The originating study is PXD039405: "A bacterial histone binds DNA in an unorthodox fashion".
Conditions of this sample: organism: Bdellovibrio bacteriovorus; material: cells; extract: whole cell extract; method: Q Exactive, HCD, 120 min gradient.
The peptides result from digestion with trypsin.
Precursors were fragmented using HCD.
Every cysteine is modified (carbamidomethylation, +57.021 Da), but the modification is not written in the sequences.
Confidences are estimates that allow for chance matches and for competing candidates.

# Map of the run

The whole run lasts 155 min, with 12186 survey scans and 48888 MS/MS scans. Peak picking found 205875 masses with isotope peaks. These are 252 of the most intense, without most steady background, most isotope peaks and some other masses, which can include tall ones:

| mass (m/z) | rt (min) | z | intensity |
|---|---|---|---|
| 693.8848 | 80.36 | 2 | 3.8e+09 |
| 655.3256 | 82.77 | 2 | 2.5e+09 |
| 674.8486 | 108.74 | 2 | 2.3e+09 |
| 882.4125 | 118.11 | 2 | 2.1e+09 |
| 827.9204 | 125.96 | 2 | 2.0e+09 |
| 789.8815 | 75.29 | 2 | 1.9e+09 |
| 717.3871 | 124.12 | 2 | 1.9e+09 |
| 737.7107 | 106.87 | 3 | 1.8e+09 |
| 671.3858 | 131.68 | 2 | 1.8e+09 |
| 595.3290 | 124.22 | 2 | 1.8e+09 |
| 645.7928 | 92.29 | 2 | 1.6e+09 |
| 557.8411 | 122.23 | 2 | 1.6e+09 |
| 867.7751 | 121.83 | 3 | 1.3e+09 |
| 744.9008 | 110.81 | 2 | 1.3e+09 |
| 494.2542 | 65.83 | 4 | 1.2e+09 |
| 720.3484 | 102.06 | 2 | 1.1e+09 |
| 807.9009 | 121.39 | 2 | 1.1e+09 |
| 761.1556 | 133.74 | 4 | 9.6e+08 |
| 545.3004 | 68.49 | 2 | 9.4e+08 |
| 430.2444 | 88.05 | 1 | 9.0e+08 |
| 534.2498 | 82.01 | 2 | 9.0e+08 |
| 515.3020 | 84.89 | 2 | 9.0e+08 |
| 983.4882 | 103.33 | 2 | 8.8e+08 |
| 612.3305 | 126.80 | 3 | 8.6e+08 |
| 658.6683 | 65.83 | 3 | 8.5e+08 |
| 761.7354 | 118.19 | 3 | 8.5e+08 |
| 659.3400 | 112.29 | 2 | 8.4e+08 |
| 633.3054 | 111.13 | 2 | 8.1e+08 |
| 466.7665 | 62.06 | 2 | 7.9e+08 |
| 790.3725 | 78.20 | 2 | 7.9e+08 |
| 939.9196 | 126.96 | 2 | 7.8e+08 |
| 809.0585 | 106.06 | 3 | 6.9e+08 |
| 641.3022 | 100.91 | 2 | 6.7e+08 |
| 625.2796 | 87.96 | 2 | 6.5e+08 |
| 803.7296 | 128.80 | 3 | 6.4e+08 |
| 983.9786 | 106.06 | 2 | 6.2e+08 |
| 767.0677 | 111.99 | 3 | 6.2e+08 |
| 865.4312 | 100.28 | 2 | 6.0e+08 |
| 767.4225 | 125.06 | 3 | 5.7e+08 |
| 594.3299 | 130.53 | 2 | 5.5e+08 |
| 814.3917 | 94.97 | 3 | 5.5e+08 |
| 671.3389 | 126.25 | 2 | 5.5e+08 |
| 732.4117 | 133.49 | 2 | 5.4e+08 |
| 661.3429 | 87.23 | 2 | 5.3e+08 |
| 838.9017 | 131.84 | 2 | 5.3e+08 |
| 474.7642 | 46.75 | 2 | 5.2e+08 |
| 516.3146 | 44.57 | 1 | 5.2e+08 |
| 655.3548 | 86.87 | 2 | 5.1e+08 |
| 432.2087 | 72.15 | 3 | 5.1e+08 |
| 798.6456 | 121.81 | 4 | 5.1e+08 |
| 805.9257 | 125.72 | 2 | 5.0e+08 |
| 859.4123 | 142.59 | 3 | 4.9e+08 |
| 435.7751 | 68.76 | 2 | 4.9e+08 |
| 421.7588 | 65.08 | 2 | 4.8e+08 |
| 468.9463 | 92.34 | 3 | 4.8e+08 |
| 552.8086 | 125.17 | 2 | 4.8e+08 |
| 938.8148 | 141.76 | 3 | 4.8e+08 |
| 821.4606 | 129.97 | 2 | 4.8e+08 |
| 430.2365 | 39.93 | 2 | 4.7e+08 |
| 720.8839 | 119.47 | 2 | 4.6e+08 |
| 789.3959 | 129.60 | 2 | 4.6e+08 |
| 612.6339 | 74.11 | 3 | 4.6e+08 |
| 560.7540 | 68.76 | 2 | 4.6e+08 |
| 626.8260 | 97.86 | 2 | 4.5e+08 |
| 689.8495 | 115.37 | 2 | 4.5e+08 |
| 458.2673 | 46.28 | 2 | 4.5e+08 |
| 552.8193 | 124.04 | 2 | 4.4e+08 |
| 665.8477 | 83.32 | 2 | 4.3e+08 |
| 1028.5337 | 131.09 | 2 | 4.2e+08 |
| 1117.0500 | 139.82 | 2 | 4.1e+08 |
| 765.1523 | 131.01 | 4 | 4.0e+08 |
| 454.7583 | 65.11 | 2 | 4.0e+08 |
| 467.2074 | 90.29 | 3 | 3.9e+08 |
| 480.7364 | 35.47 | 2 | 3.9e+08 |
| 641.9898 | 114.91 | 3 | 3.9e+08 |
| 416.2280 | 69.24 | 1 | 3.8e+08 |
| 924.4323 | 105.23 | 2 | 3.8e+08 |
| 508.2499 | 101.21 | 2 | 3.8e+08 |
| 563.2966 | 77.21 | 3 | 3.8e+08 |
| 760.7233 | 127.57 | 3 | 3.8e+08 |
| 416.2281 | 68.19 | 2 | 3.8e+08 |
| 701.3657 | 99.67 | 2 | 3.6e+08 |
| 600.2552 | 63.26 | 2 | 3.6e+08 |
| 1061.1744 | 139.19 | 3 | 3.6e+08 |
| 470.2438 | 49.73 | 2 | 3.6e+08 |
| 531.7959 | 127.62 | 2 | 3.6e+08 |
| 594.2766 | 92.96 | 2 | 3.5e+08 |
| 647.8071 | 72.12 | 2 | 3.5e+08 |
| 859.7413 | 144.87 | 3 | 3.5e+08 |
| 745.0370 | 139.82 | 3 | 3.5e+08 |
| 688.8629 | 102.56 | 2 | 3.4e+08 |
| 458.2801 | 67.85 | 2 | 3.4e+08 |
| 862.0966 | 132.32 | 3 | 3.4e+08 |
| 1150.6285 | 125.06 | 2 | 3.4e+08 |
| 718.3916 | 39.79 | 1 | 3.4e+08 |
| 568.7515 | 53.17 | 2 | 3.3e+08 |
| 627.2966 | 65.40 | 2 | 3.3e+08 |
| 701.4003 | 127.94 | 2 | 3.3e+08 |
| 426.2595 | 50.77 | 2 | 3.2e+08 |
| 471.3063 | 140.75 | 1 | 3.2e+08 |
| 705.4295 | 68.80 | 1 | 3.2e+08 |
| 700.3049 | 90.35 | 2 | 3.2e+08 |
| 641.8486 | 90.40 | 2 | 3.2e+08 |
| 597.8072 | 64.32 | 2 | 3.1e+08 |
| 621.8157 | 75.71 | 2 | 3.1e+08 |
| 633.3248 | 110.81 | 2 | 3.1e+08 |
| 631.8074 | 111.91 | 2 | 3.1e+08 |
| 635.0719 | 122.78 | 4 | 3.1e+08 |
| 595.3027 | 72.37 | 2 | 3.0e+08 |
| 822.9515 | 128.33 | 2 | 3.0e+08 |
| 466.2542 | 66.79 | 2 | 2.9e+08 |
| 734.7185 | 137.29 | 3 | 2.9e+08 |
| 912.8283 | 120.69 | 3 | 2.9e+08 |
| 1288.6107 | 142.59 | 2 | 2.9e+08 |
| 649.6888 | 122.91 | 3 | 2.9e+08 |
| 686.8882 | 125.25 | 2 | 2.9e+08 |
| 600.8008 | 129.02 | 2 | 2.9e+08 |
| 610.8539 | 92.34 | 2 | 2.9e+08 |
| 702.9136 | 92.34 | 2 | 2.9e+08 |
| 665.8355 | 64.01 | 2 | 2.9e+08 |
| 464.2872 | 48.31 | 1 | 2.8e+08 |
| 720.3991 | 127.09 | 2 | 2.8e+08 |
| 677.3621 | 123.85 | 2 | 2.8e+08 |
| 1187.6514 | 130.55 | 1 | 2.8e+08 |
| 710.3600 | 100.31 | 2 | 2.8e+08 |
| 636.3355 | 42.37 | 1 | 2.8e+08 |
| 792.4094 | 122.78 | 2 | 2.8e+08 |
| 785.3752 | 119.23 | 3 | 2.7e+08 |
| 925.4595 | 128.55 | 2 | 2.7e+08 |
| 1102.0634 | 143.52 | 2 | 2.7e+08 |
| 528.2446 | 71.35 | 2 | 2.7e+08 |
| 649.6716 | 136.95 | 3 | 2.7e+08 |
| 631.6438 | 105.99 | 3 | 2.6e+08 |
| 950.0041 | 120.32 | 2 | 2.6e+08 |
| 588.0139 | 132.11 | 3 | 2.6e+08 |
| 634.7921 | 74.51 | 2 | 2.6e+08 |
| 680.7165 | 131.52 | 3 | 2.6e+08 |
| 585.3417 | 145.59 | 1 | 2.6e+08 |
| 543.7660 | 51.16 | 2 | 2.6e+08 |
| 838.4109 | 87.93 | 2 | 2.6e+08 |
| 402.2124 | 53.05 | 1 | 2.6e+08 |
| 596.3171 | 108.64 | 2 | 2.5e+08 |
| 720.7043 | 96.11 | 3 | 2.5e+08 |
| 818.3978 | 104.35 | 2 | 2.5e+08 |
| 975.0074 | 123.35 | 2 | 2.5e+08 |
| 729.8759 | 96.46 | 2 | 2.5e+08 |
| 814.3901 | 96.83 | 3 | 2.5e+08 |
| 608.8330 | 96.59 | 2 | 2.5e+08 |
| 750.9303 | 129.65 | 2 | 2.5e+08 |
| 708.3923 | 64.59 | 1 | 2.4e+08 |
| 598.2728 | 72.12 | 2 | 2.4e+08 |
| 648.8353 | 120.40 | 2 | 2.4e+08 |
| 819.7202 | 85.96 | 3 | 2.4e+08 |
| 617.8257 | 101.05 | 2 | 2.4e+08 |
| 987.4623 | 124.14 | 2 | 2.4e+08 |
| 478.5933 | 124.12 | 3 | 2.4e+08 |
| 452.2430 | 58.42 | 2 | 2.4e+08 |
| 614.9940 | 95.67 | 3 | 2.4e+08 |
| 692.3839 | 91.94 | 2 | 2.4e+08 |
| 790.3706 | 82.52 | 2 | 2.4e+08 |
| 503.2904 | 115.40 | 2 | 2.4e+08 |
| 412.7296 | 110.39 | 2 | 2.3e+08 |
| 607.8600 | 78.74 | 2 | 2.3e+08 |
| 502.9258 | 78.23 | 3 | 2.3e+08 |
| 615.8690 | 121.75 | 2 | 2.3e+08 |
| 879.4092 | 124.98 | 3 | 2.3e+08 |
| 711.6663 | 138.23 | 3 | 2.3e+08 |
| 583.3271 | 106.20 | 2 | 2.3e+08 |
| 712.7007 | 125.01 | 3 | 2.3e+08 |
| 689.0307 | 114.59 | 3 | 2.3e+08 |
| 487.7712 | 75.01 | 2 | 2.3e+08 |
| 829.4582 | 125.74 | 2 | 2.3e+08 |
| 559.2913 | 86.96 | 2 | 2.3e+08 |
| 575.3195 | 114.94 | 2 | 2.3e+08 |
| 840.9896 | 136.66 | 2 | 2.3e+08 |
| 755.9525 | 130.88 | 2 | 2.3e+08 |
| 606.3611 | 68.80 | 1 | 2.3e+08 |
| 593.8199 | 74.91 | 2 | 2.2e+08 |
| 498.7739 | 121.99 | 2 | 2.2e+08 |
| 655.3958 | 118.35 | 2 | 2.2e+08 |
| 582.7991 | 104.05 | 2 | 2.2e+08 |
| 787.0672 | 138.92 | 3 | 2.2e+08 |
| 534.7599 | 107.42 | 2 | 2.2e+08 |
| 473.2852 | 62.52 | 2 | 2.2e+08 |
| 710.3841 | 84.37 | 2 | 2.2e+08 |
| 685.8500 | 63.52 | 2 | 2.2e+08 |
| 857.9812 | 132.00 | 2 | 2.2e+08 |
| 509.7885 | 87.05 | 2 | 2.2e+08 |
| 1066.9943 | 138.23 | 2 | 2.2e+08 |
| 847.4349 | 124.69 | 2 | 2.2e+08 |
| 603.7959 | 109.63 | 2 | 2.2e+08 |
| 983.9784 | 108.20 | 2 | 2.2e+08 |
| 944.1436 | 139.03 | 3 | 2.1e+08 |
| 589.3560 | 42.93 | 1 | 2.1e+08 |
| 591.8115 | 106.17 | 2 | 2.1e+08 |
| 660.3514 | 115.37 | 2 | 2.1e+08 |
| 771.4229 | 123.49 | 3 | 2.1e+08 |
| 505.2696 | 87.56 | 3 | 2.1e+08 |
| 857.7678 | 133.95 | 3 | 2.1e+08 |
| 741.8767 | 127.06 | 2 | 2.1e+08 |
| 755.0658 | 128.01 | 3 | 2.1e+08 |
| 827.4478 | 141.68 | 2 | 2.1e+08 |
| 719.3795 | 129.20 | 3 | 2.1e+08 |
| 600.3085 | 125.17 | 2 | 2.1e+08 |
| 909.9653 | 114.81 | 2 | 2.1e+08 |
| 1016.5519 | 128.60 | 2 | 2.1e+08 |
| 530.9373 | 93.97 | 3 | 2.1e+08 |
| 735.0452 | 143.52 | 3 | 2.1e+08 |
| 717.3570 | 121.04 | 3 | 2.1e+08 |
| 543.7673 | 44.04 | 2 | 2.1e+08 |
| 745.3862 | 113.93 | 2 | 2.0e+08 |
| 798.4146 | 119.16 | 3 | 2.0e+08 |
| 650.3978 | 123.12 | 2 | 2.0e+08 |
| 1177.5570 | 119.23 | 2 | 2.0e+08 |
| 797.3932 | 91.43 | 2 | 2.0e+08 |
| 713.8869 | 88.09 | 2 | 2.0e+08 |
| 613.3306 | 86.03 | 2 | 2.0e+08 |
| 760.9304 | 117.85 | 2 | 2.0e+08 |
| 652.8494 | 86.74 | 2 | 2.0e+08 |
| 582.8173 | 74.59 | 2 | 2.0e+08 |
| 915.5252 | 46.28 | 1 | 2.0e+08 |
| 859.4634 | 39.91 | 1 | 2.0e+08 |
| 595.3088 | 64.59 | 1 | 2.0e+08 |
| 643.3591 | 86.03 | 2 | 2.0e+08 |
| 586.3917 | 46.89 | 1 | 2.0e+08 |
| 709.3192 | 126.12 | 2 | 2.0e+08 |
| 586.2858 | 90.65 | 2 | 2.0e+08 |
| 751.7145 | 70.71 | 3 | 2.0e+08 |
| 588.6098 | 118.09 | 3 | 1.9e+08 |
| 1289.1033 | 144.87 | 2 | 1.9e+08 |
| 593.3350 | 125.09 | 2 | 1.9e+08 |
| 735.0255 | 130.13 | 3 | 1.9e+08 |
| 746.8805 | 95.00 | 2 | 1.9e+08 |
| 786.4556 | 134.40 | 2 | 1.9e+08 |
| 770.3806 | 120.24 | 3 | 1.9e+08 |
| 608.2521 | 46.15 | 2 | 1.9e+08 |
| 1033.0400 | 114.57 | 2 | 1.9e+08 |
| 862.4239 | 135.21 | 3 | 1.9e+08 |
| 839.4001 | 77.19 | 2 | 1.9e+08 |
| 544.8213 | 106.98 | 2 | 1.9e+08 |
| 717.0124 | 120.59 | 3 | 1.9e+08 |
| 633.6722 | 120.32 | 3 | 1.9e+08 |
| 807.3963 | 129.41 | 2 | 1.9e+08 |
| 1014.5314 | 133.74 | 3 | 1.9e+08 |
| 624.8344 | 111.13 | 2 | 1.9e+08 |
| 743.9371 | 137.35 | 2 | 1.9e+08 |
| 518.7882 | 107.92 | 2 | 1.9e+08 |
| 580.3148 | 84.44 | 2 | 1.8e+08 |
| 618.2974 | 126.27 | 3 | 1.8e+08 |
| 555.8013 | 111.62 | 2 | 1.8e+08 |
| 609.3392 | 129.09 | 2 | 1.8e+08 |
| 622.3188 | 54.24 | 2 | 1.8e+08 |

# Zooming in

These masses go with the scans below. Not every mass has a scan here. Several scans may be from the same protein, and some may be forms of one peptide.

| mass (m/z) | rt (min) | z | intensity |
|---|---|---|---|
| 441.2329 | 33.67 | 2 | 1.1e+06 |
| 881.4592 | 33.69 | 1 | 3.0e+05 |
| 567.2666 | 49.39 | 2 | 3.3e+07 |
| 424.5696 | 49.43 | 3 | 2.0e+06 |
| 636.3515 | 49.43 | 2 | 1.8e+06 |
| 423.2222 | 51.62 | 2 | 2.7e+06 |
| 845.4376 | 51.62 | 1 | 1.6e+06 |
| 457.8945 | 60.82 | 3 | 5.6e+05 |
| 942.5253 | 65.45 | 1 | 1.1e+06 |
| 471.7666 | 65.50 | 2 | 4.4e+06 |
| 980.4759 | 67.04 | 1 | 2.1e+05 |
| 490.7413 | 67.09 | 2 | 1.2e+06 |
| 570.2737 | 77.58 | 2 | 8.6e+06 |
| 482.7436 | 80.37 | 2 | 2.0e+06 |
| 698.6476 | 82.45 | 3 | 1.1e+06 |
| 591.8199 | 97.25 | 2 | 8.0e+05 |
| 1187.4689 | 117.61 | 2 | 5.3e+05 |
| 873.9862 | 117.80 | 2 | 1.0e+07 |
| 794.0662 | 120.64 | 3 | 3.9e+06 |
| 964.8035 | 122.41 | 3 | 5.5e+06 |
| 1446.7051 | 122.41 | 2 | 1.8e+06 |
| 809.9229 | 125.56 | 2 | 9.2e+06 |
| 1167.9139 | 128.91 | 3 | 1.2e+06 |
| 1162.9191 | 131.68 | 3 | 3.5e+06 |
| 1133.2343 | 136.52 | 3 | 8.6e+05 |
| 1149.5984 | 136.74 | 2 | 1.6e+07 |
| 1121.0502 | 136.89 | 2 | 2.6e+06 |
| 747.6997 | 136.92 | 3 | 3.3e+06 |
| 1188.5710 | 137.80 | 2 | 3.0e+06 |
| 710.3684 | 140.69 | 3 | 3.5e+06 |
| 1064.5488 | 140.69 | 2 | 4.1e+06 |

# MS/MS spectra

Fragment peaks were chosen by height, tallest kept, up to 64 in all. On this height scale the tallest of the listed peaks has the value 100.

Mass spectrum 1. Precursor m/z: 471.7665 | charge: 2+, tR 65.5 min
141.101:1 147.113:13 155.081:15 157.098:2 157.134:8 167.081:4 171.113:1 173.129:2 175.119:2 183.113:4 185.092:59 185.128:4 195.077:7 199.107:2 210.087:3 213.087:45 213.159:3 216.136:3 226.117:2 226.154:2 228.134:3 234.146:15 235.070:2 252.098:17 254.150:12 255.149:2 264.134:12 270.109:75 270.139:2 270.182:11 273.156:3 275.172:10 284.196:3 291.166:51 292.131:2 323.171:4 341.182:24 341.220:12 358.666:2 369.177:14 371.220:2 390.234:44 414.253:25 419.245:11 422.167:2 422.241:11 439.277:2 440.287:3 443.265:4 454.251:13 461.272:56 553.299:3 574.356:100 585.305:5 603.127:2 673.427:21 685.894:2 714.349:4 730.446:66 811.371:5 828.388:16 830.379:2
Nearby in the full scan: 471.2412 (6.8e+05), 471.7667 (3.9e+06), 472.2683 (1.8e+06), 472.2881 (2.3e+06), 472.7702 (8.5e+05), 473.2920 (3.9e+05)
Best hit: DPGVIAVGSK, confident
Peak identities:
ion	m/z
y1	147.113
PG internal	155.081
GV internal	157.098
IA-CO internal	157.134
AV internal	171.113
a2	185.092
IA internal	185.128
b2-H2O	195.077
b2	213.087
VI internal	213.159
y2-H2O	216.136
AVG internal	228.134
y2	234.146
b3-H2O	252.098
PGV internal	254.150
b3	270.109
GVI internal	270.182
y3-H2O	273.156
VIA internal	284.196
y3	291.166
a4	341.182
GVIA internal	341.220
b4	369.177
y4	390.234
y9++	414.253
y5-H2O	443.265
y5	461.272
b6	553.299
y6	574.356
y7	673.427
y8	730.446

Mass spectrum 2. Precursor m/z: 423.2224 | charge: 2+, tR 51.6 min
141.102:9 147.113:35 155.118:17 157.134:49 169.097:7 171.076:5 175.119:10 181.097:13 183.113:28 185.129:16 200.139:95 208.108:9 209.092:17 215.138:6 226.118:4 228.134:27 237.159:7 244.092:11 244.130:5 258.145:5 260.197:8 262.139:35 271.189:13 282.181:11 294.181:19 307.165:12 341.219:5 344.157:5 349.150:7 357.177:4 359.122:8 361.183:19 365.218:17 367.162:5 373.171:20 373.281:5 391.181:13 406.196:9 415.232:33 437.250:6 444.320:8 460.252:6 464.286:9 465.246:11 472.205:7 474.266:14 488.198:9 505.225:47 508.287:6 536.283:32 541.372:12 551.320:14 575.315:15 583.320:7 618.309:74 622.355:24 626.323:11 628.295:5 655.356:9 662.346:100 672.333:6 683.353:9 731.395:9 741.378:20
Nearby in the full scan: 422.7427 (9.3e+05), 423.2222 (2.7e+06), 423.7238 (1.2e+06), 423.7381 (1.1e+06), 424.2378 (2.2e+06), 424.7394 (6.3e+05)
Best hit: NLLNEDK, confident
Peak identities:
ion	m/z
y1	147.113
a2	200.139
b2	228.134
y2-H2O	244.130
y2	262.139
b3	341.219
LNE internal	357.177
NED internal	359.122
y3-H2O	373.171
y3	391.181
b4-H2O	437.250
y4-NH3	488.198
y4	505.225
y5	618.309
y6	731.395
Apparently also in the isolation window: ESSPAIIK (2+), giving y2 260.197, y3 373.281, y4 444.320, b5 472.205, y5 541.372

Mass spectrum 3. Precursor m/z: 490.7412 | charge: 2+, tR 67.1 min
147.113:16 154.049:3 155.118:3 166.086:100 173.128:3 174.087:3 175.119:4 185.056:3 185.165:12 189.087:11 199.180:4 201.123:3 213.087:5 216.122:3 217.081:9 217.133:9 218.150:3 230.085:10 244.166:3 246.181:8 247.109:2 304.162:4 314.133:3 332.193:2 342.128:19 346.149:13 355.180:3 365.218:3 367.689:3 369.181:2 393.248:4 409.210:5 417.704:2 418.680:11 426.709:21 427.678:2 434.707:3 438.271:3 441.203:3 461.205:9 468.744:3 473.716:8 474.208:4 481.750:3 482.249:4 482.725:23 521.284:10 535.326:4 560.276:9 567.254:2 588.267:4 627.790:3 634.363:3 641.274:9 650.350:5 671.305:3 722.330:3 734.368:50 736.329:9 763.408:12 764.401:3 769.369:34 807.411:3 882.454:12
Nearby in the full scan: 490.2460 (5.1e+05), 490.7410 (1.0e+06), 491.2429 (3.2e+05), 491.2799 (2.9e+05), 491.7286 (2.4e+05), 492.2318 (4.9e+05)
Best hit: VM[Oxidation]PDEFVK, confident
Peak identities:
ion	m/z
y1	147.113
y2	246.181
b2	247.109
y6++	367.689
y3	393.248
y7++	441.203
b6-CH4SO	671.305
y6	734.368

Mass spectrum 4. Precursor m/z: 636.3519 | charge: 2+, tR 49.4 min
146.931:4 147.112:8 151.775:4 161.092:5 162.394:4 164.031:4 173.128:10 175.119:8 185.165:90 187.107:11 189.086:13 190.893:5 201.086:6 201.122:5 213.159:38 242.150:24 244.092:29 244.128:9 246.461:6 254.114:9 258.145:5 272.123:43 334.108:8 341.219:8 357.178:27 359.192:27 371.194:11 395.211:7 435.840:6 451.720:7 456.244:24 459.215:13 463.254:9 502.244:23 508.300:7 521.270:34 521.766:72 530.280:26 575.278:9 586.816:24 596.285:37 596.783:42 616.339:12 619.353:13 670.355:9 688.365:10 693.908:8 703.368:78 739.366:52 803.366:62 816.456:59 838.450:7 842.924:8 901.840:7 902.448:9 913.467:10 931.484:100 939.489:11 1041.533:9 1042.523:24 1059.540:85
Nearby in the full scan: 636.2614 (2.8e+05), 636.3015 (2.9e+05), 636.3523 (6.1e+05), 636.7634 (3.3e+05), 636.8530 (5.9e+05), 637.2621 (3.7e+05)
Best hit: VLQDISTRPDK, confident
Peak identities:
ion	m/z
y1	147.112
ST-CO internal	161.092
IS-CO internal	173.128
a2	185.165
ST internal	189.086
IS internal	201.122
b2	213.159
LQ internal	242.150
QD internal	244.092
y2-H2O	244.128
b3	341.219
LQD internal	357.178
y3	359.192
b4	456.244
y9-H2O++	521.270
y9-NH3++	521.766
y9++	530.280
y10++	586.816
y5	616.339
y6	703.368
y7	816.456
y8-H2O	913.467
y8	931.484
y9-H2O	1041.533
y9-NH3	1042.523
y9	1059.540

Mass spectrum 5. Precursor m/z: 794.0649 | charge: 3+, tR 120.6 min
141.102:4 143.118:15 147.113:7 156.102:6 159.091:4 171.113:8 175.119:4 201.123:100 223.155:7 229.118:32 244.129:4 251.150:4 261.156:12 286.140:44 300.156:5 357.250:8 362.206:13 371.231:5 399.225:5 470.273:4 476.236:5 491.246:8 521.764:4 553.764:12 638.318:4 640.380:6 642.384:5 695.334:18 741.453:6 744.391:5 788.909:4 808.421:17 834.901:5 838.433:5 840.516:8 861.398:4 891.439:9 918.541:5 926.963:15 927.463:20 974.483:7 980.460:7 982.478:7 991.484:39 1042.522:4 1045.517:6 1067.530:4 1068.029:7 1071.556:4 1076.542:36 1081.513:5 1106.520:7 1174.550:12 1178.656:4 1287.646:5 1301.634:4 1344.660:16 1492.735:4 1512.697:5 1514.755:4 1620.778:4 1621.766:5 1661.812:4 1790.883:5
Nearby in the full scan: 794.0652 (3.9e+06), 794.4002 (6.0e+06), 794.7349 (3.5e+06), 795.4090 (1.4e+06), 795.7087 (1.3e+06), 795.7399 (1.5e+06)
Best hit: DIGIEAIRPNGYTGDIGFETNK, confident
Peak identities:
ion	m/z
IG-CO internal	143.118
y1	147.113
IG internal	171.113
a2	201.123
b2	229.118
y2-NH3	244.129
y2	261.156
b3	286.140
GIE internal	300.156
y3	362.206
a4	371.231
b4	399.225
EAIR internal	470.273
y4	491.246
y5	638.318
y6	695.334
y7	808.421
y15++	834.901
y16++	891.439
y17++	926.963
y17++ isotope	927.463
y9	980.460
y18-H2O++	982.478
y18++	991.484
y20-H2O++	1067.530
y20-NH3++	1068.029
y20++	1076.542
y10	1081.513
y14	1512.697

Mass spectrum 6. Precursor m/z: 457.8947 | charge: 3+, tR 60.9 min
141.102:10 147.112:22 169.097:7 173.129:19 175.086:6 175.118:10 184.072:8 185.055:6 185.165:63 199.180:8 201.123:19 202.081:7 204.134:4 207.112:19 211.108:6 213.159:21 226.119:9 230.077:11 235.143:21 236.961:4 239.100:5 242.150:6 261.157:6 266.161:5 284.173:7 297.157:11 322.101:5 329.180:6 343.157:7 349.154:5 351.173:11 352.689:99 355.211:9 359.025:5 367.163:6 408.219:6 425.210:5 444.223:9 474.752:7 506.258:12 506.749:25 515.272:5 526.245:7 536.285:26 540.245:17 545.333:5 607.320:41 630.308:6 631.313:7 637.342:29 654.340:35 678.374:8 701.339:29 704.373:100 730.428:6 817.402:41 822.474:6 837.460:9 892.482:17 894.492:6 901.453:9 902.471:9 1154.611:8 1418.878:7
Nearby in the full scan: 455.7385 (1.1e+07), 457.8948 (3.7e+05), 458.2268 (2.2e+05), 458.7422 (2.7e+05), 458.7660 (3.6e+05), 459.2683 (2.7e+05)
Best hit: NDLQSIAQM[Oxidation]AHK, confident
Peak identities:
ion	m/z
y1	147.112
a2	202.081
b2	230.077
y2-H2O	266.161
y2	284.173
b3	343.157
y6++	351.173
y3	355.211
y9-H2O++	506.258
y9-NH3++	506.749
b5-H2O	540.245
y5	630.308
y6-CH4SO	637.342
y6	701.339
y8-CH4SO	837.460
y8	901.453

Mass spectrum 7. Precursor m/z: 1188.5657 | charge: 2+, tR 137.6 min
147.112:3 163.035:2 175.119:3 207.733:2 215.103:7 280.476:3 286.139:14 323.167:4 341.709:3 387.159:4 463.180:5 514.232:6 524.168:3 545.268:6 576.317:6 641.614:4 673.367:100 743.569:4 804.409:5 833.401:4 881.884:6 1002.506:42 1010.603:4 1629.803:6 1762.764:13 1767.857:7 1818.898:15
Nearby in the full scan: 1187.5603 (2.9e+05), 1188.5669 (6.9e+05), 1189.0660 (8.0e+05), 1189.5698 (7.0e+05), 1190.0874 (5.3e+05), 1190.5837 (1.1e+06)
Best hit: DVAFGEEPTEWLPTMPPQFGK, probable
Peak identities:
ion	m/z
y1	147.112
b2	215.103
b3	286.139
FGEE internal	463.180
PTEW internal	514.232
y5	576.317
y6	673.367
y7	804.409
y9	1002.506

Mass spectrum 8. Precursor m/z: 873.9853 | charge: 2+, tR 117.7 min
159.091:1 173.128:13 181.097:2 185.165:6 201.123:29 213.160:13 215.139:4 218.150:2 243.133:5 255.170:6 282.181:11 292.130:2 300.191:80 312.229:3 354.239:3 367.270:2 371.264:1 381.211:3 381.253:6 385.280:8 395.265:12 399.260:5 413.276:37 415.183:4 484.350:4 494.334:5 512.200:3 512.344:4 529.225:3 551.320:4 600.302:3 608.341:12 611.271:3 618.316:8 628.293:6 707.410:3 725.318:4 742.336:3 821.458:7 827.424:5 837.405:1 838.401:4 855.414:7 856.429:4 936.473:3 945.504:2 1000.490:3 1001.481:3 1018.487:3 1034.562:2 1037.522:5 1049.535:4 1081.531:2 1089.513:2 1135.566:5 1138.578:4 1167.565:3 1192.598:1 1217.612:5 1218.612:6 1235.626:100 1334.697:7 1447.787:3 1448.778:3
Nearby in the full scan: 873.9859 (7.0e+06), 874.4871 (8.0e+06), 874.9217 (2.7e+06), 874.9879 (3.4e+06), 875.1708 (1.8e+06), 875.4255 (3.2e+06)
Best hit: SIVLVPTTDNVGGIYAK, confident
Peak identities:
ion	m/z
a2	173.128
IV-CO internal	185.165
b2	201.123
IV internal	213.160
y2	218.150
b3-H2O	282.181
b3	300.191
VLV internal	312.229
y3	381.211
a4	385.280
b4-H2O	395.265
b4	413.276
PTTD internal	415.183
a5	484.350
b5-H2O	494.334
b5	512.344
PTTDN internal	529.225
y5	551.320
y6	608.341
y12++	618.316
PTTDNV internal	628.293
y7	707.410
y8	821.458
y9	936.473
y10	1037.522
y11	1138.578
y12-H2O	1217.612
y12-NH3	1218.612
y12	1235.626
y13	1334.697
y14	1447.787
y14 isotope	1448.778

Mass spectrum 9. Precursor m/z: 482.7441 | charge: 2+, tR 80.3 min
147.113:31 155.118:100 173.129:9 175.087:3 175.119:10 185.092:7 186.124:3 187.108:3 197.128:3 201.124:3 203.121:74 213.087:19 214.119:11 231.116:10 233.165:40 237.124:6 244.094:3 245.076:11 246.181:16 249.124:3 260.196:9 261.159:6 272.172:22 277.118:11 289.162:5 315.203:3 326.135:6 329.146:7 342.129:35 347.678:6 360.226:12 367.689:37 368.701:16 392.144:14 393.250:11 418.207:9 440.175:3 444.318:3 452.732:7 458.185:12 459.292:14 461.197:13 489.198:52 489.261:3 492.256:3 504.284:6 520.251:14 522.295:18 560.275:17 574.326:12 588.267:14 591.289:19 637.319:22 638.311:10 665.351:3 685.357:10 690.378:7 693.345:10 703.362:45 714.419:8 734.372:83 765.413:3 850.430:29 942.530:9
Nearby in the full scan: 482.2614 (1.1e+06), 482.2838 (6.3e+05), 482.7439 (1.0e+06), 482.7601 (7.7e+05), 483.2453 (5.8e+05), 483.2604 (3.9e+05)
Against scan 3, the neutral mass is about 15.99 Da lighter. The peaks in common include that scan's y1, y2, y3, y6 and y6++. Moved by the same mass: that scan's b2 to 231.116.
Best hit: VMPDEFVK, confident
Peak identities:
ion	m/z
y1	147.113
a2	203.121
b2	231.116
y2	246.181
PDE internal	342.129
y6++	367.689
DEF internal	392.144
y3	393.250
PDEF internal	489.198
y4-H2O	504.284
y4	522.295
PDEFV internal	588.267
y5	637.319
y6	734.372
Apparently also in the isolation window: LFEDVNVK (2+), giving b2 261.159, y3 360.226, y4 459.292, y6 703.362, y7 850.430

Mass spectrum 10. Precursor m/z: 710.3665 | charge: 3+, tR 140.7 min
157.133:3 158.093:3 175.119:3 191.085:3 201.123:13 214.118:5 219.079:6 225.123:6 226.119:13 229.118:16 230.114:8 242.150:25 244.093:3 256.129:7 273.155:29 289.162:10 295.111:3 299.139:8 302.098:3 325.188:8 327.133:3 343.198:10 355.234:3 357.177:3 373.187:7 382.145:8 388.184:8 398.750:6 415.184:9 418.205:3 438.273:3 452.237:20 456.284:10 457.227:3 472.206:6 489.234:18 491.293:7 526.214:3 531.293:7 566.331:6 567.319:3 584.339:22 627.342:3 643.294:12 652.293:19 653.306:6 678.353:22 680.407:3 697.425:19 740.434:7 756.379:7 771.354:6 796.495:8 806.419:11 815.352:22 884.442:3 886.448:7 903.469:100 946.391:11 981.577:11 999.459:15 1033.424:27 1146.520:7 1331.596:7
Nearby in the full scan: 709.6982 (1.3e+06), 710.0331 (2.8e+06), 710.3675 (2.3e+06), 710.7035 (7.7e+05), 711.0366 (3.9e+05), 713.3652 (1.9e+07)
Best hit: VEIDADLQDLIPQFIENR at M+1, probable
Peak identities:
ion	m/z
y1-NH3	158.093
y1	175.119
a2	201.123
b2	229.118
y2	289.162
DAD internal	302.098
DLQ internal	357.177
PQF internal	373.187
IDAD internal	415.184
y3	418.205
y7++	452.237
b4	457.227
DLQD internal	472.206
y4	531.293
b6	643.294
y5	678.353
b7	756.379
y6	806.419
b8	884.442
y7-NH3	886.448
y7	903.469
b9	999.459

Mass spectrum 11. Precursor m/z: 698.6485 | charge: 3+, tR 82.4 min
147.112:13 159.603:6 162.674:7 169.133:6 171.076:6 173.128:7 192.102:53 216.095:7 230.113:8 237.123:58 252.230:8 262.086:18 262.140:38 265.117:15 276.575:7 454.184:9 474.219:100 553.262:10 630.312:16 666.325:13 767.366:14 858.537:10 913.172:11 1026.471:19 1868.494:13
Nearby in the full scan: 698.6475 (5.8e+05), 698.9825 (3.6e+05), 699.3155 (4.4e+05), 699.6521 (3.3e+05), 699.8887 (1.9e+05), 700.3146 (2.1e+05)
Best hit: YTCTSINEVVCHGVPDDK, probable
Peak identities:
ion	m/z
y1	147.112
a2	237.123
TC internal	262.086
y2	262.140
b2	265.117
VCHG internal	454.184
y4	474.219
y6	630.312
y7	767.366
y9	1026.471

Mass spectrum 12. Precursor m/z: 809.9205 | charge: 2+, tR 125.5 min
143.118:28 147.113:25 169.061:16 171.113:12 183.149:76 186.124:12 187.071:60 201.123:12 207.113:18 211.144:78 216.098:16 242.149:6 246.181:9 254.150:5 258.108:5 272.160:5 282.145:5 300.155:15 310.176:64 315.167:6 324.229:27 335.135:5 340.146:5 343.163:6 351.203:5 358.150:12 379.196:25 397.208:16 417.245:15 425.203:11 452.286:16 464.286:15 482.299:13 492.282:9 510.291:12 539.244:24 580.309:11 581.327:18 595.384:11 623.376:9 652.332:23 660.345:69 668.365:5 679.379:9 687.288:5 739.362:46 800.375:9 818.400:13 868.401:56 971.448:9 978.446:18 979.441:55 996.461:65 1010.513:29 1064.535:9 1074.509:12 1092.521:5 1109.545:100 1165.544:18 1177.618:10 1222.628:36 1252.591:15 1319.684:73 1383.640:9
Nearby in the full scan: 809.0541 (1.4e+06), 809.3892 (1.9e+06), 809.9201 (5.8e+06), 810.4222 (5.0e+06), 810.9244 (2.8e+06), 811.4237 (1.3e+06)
Best hit: EGLPLLQESLNDYK, confident
Peak identities:
ion	m/z
GL-CO internal	143.118
y1	147.113
b2-H2O	169.061
GL internal	171.113
LP-CO internal	183.149
b2	187.071
SL internal	201.123
LP internal	211.144
LQ internal	242.149
QE internal	258.108
a3	272.160
b3-H2O	282.145
b3	300.155
y2	310.176
SLN internal	315.167
LPL internal	324.229
LND internal	343.163
b4-H2O	379.196
b4	397.208
y3	425.203
PLLQ internal	452.286
a5	482.299
b5-H2O	492.282
b5	510.291
y4	539.244
PLLQE internal	581.327
a6	595.384
b6	623.376
y5	652.332
y11++	660.345
PLLQES internal	668.365
y6	739.362
y7	868.401
y8-H2O	978.446
y8-NH3	979.441
y8	996.461
y9-NH3	1092.521
y9	1109.545
b11-NH3	1177.618
y10	1222.628
y11	1319.684

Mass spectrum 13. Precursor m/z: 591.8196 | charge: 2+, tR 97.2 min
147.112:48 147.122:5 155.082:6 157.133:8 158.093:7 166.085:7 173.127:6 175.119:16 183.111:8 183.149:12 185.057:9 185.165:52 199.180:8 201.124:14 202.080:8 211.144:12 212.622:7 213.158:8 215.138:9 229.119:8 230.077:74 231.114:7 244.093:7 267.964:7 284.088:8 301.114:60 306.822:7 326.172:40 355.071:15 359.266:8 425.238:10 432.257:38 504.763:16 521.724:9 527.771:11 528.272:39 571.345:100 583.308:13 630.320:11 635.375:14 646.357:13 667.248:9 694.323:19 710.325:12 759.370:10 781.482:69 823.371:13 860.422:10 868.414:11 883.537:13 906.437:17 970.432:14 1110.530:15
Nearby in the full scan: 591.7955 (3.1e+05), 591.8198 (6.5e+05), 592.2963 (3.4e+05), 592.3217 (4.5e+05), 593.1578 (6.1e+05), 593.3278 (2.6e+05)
Best hit: NDATPLPDLVK, probable
Peak identities:
ion	m/z
y1	147.112
a2	202.080
b2	230.077
b3-NH3	284.088
b3	301.114
LPD internal	326.172
y3	359.266
PDLV internal	425.238
y5	571.345
prec-NH3++	583.308
PLPDLV internal	635.375
y7	781.482

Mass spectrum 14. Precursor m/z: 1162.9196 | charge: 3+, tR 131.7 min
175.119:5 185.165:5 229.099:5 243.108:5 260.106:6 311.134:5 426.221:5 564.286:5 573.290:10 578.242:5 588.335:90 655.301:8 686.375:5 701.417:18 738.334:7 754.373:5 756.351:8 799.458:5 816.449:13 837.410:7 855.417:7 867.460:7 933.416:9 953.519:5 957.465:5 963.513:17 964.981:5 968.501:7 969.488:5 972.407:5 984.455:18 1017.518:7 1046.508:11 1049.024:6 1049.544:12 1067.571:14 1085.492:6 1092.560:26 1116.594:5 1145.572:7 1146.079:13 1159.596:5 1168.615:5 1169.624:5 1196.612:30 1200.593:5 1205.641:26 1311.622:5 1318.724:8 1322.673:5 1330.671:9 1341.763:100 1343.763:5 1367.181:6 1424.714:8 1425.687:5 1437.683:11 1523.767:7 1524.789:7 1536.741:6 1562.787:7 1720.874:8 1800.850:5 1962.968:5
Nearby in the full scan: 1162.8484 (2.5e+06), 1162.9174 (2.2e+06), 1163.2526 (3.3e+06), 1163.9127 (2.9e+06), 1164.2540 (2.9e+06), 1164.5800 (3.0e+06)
Best hit: LVPFHCITVEPMVNQGTDEIIEFDIPGSSIK at M+1, confident
Peak identities:
ion	m/z
a2	185.165
PM internal	229.099
NQ internal	243.108
y6	588.335
PFHCI internal	655.301
y7	701.417
b6	754.373
PFHCIT internal	756.351
y8	816.449
b7	867.460
y9	963.513
b8	968.501
b9-H2O	1049.544
b9	1067.571
y10	1092.560
y21++	1145.572
y21++ isotope	1146.079
a10	1168.615
a10 isotope	1169.624
b10	1196.612
y11	1205.641
y12	1318.724
b12	1424.714
y26-H2O++	1437.683
b13	1523.767
y14	1562.787
y16	1720.874
y18	1962.968

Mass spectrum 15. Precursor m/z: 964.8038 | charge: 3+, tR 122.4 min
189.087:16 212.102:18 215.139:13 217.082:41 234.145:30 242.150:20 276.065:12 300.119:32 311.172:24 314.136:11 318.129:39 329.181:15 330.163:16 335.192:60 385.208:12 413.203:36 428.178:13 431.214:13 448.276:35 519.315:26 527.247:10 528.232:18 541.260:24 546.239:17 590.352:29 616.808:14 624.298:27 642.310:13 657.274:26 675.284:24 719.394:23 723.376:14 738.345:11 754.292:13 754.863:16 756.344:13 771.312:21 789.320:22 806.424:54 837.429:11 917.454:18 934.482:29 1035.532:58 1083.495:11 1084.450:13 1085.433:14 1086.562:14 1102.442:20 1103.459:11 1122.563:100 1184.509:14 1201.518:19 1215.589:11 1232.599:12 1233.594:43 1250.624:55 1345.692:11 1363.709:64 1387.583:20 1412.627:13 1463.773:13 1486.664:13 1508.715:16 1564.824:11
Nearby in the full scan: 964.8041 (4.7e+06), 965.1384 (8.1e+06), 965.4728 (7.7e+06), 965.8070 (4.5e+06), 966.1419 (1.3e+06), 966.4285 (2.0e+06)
Best hit: SETLDENPSEVQTVLQSTQSEAALTSK, confident
Peak identities:
ion	m/z
a2	189.087
NP internal	212.102
TL internal	215.139
b2	217.082
y2	234.145
LQ internal	242.150
b3-H2O	300.119
VQT-H2O internal	311.172
PSE internal	314.136
b3	318.129
VQT internal	329.181
TLD internal	330.163
y3	335.192
EAAL internal	385.208
b4-H2O	413.203
ENPS internal	428.178
b4	431.214
y4	448.276
y5	519.315
b5-H2O	528.232
PSEVQ internal	541.260
b5	546.239
y6	590.352
y12-H2O++	616.808
PSEVQT internal	642.310
b6-H2O	657.274
b6	675.284
y7	719.394
y14-NH3++	723.376
b7-H2O	771.312
b7	789.320
y8	806.424
y16-H2O++	837.429
y9-NH3	917.454
y9	934.482
y10	1035.532
b10-H2O	1084.450
b10-NH3	1085.433
b10	1102.442
y11	1122.563
b11	1201.518
y12-H2O	1232.599
y12-NH3	1233.594
y12	1250.624
y13-H2O	1345.692
y13	1363.709
b13-H2O	1412.627

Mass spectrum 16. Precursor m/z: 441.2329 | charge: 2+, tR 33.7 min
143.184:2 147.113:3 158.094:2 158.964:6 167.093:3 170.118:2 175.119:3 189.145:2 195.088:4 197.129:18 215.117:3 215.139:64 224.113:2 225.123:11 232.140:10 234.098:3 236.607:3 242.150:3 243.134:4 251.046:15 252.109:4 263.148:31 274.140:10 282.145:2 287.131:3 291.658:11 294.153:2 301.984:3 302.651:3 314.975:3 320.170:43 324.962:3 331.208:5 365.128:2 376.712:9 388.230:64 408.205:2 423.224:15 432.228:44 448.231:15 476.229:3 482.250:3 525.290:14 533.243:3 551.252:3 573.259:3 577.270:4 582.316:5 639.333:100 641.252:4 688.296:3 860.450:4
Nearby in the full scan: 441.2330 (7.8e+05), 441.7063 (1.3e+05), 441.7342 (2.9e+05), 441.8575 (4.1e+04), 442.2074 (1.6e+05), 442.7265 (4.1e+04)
Best hit: EIGGHGVGR, confident
Peak identities:
ion	m/z
y1-NH3	158.094
GH-CO internal	167.093
y1	175.119
GH internal	195.088
y2-NH3	215.117
a2	215.139
b2-H2O	225.123
y2	232.140
b2	243.134
GGH internal	252.109
y5++	263.148
b3-H2O	282.145
y6++	291.658
y7++	320.170
y3	331.208
y8++	376.712
y4	388.230
prec-H2O++	432.228
b5-H2O	476.229
y5	525.290
b6-H2O	533.243
b6	551.252
y6	582.316
y7	639.333

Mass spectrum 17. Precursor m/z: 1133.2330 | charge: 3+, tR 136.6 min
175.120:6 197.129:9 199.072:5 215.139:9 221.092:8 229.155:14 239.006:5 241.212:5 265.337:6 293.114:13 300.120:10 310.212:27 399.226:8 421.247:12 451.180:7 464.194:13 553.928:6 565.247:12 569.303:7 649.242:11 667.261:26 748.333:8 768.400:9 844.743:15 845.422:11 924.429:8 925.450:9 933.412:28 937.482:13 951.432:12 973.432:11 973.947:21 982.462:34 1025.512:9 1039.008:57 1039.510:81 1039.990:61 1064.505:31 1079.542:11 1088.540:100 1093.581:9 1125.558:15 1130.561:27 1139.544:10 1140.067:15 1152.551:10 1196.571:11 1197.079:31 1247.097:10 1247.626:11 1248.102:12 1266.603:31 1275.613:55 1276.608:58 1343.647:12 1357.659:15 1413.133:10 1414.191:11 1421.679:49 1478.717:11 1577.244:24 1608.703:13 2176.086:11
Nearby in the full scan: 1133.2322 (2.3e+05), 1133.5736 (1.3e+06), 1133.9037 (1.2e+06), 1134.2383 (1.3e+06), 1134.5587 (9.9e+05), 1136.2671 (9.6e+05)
Best hit: YYHTADSLLSAQFEHTVLVTDTGYEILTLP, probable
Peak identities:
ion	m/z
LT-H2O internal	197.129
LT internal	215.139
GY internal	221.092
y2	229.155
YE internal	293.114
TGYE internal	451.180
b3	464.194
b4	565.247
b16-NH3++	924.429
b8-H2O	933.412
b8	951.432
b17-NH3++	973.947
b17++	982.462
b18++	1039.008
b18++ isotope	1039.510
b9	1064.505
b19-H2O++	1079.542
b19++	1088.540
b20-NH3++	1130.561
b21++	1196.571
b22++	1247.097
b23-H2O++	1266.603
b23++	1275.613
b25++	1421.679
b19	2176.086

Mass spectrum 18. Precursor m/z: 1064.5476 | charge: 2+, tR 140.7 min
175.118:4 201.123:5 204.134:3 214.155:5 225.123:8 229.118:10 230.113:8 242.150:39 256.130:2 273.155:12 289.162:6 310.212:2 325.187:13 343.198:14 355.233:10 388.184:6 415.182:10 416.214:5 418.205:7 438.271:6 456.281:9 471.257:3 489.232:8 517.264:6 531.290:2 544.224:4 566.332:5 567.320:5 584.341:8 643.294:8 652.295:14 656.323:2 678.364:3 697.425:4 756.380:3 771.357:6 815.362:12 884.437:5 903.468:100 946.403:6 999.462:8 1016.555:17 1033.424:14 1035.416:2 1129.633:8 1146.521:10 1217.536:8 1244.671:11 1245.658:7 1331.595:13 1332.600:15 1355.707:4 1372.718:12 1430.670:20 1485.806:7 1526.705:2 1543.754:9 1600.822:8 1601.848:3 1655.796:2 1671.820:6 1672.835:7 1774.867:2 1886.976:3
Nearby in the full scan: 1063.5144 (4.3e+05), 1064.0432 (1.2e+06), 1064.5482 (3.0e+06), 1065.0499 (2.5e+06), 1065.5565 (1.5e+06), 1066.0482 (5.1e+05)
Best hit: VEIDADLQDLIPQFIENR, confident
Peak identities:
ion	m/z
y1	175.118
a2	201.123
b2	229.118
y2	289.162
IDAD internal	415.182
y3	418.205
y4	531.290
b6	643.294
y5	678.364
b7	756.380
b8	884.437
y7	903.468
b9	999.462
y8	1016.555
y9	1129.633
y10	1244.671
y11-NH3	1355.707
y11	1372.718
y12	1485.806
y13	1600.822

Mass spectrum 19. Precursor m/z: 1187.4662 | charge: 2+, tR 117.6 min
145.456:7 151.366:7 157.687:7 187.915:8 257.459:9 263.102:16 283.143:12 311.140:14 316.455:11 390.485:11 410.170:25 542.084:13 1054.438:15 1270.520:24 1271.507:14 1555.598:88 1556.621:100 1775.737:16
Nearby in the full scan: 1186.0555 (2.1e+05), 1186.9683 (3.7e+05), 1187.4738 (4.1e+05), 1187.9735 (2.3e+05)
Best hit: FDFYMNPGMSESQDSGSGSDSK at M+1, possible
Peak identities:
ion	m/z
b2	263.102
FY-CO internal	283.143
FY internal	311.140
b3	410.170
y11	1054.438
y13	1270.520
y16	1555.598

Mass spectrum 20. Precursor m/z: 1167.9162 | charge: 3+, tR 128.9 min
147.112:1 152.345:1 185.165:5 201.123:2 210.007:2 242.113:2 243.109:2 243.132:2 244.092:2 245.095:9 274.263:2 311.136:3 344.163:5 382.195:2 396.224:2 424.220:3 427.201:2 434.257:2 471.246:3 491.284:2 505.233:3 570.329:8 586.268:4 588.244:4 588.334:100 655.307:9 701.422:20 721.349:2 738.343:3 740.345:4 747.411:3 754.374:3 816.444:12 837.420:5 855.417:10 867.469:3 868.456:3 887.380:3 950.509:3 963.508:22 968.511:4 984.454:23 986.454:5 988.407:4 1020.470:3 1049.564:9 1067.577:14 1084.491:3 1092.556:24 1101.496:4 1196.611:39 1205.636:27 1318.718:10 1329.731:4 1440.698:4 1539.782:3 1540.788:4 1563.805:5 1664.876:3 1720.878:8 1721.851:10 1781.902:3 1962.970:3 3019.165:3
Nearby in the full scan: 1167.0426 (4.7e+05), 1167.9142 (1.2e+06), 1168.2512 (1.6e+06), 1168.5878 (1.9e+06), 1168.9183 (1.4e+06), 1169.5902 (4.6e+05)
Best hit: LVPFHCITVEPM[Oxidation]VNQGTDEIIEFDIPGSSIK, confident
Peak identities:
ion	m/z
y1	147.112
a2	185.165
TV internal	201.123
PGS internal	242.113
NQ internal	243.109
EI internal	243.132
PM[Oxidation] internal	245.095
PM[Oxidation]V internal	344.163
y4	434.257
DEII internal	471.246
y5	491.284
IEFD internal	505.233
y6-H2O	570.329
PM[Oxidation]VNQ internal	586.268
y6	588.334
y7	701.422
b6	754.374
y8	816.444
b7	867.469
b8-H2O	950.509
y9	963.508
b8	968.511
b9-H2O	1049.564
b9	1067.577
y10	1092.556
b10	1196.611
y11	1205.636
y12	1318.718
b12	1440.698
b13	1539.782
b13 isotope	1540.788
y16	1720.878
b15	1781.902
y18	1962.970

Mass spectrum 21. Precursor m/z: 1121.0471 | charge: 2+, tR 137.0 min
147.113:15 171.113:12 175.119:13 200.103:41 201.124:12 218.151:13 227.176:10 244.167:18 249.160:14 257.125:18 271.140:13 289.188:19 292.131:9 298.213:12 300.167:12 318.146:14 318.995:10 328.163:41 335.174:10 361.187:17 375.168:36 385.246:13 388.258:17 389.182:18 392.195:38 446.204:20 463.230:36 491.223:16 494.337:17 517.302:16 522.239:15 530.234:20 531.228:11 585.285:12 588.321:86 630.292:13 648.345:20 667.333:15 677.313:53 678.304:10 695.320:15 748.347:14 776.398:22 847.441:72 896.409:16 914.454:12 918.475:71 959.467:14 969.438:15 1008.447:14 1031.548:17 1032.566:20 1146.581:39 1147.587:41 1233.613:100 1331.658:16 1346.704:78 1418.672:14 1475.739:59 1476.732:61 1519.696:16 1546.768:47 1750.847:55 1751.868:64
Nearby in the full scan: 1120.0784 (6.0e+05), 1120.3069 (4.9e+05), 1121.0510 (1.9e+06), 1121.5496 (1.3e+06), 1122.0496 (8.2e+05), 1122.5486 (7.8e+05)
Best hit: GAAAGYGFAELSDLAAQMEVAAK, confident
Peak identities:
ion	m/z
y1	147.113
VA internal	171.113
b3	200.103
y2-NH3	201.124
y2	218.151
b4	271.140
y3	289.188
AGY internal	292.131
a5	300.167
b5	328.163
y4	388.258
a6	463.230
b6	491.223
y5	517.302
b7-H2O	530.234
y6	648.345
b8-H2O	677.313
b8	695.320
b9-H2O	748.347
y7	776.398
y8	847.441
y9	918.475
y10	1031.548
y11	1146.581
y11 isotope	1147.587
y12	1233.613
y13	1346.704
y14	1475.739
y14 isotope	1476.732
y15	1546.768
y17	1750.847

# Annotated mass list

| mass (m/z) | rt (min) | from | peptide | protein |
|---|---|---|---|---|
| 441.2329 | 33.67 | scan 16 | EIGGHGVGR | map |
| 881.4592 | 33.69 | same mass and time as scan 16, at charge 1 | EIGGHGVGR | map |
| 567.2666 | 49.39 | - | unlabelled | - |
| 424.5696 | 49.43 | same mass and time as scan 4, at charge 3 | VLQDISTRPDK | Outer membrane protein beta-barrel domain-containing protein (Q6MRI0) |
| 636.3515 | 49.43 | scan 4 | VLQDISTRPDK | Outer membrane protein beta-barrel domain-containing protein (Q6MRI0) |
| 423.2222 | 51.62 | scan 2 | NLLNEDK | Outer membrane protein beta-barrel domain-containing protein (Q6MRI0) |
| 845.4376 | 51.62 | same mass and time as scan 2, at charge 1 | NLLNEDK | Outer membrane protein beta-barrel domain-containing protein (Q6MRI0) |
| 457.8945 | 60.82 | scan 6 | NDLQSIAQM[Oxidation]AHK | HPt domain-containing protein (Q6MR00) |
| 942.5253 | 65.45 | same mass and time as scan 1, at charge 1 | DPGVIAVGSK | Outer membrane protein beta-barrel domain-containing protein (Q6MRI0) |
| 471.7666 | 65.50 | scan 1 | DPGVIAVGSK | Outer membrane protein beta-barrel domain-containing protein (Q6MRI0) |
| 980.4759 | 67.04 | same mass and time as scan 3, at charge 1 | VM[Oxidation]PDEFVK | Outer membrane protein beta-barrel domain-containing protein (Q6MRI0) |
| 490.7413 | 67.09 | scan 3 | VM[Oxidation]PDEFVK | Outer membrane protein beta-barrel domain-containing protein (Q6MRI0) |
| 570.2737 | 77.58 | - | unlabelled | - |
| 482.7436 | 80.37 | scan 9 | VMPDEFVK | Outer membrane protein beta-barrel domain-containing protein (Q6MRI0) |
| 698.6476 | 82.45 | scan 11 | YTCTSINEVVCHGVPDDK | map |
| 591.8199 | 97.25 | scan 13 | NDATPLPDLVK | HPt domain-containing protein (Q6MR00) |
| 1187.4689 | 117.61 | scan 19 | FDFYMNPGMSESQDSGSGSDSK at M+1 (uncertain) | Outer membrane protein beta-barrel domain-containing protein (Q6MRI0), if the peptide is right |
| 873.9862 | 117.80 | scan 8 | SIVLVPTTDNVGGIYAK | Outer membrane protein beta-barrel domain-containing protein (Q6MRI0) |
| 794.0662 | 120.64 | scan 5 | DIGIEAIRPNGYTGDIGFETNK | map |
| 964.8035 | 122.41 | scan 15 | SETLDENPSEVQTVLQSTQSEAALTSK | Outer membrane protein beta-barrel domain-containing protein (Q6MRI0) |
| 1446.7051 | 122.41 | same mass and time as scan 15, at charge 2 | SETLDENPSEVQTVLQSTQSEAALTSK | Outer membrane protein beta-barrel domain-containing protein (Q6MRI0) |
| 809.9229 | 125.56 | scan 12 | EGLPLLQESLNDYK | Outer membrane protein beta-barrel domain-containing protein (Q6MRI0) |
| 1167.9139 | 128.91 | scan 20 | LVPFHCITVEPM[Oxidation]VNQGTDEIIEFDIPGSSIK | map |
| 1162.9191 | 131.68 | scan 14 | LVPFHCITVEPMVNQGTDEIIEFDIPGSSIK at M+1 | map |
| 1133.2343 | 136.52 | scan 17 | YYHTADSLLSAQFEHTVLVTDTGYEILTLP | map |
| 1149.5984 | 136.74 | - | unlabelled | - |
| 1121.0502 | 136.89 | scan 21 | GAAAGYGFAELSDLAAQMEVAAK | HPt domain-containing protein (Q6MR00) |
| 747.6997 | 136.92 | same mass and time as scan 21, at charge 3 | GAAAGYGFAELSDLAAQMEVAAK | HPt domain-containing protein (Q6MR00) |
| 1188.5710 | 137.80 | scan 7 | DVAFGEEPTEWLPTMPPQFGK | Outer membrane protein beta-barrel domain-containing protein (Q6MRI0) |
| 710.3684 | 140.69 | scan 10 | VEIDADLQDLIPQFIENR at M+1 | HPt domain-containing protein (Q6MR00) |
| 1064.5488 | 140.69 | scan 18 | VEIDADLQDLIPQFIENR | HPt domain-containing protein (Q6MR00) |

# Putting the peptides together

- Scans 1, 2, 3, 4, 7, 8, 9, 12 and 15: 8 peptides of Outer membrane protein beta-barrel domain-containing protein (Bd0100, Q6MRI0). These scans cover residues 44-60, 68-74, 89-115, 134-147, 246-263 and 275-306 of its 528 residues. Scan 19 may belong here too.
- Scans 5, 11, 14, 16, 17 and 20: 5 peptides of Methionine aminopeptidase (map, Q6MNC1). These scans cover residues 67-84, 133-154, 166-174 and 194-254 of its 254 residues.
- Scans 6, 10, 13, 18 and 21: 4 peptides of HPt domain-containing protein (Bd0301, Q6MR00). These scans cover residues 8-25, 39-50, 53-75 and 77-87 of its 103 residues.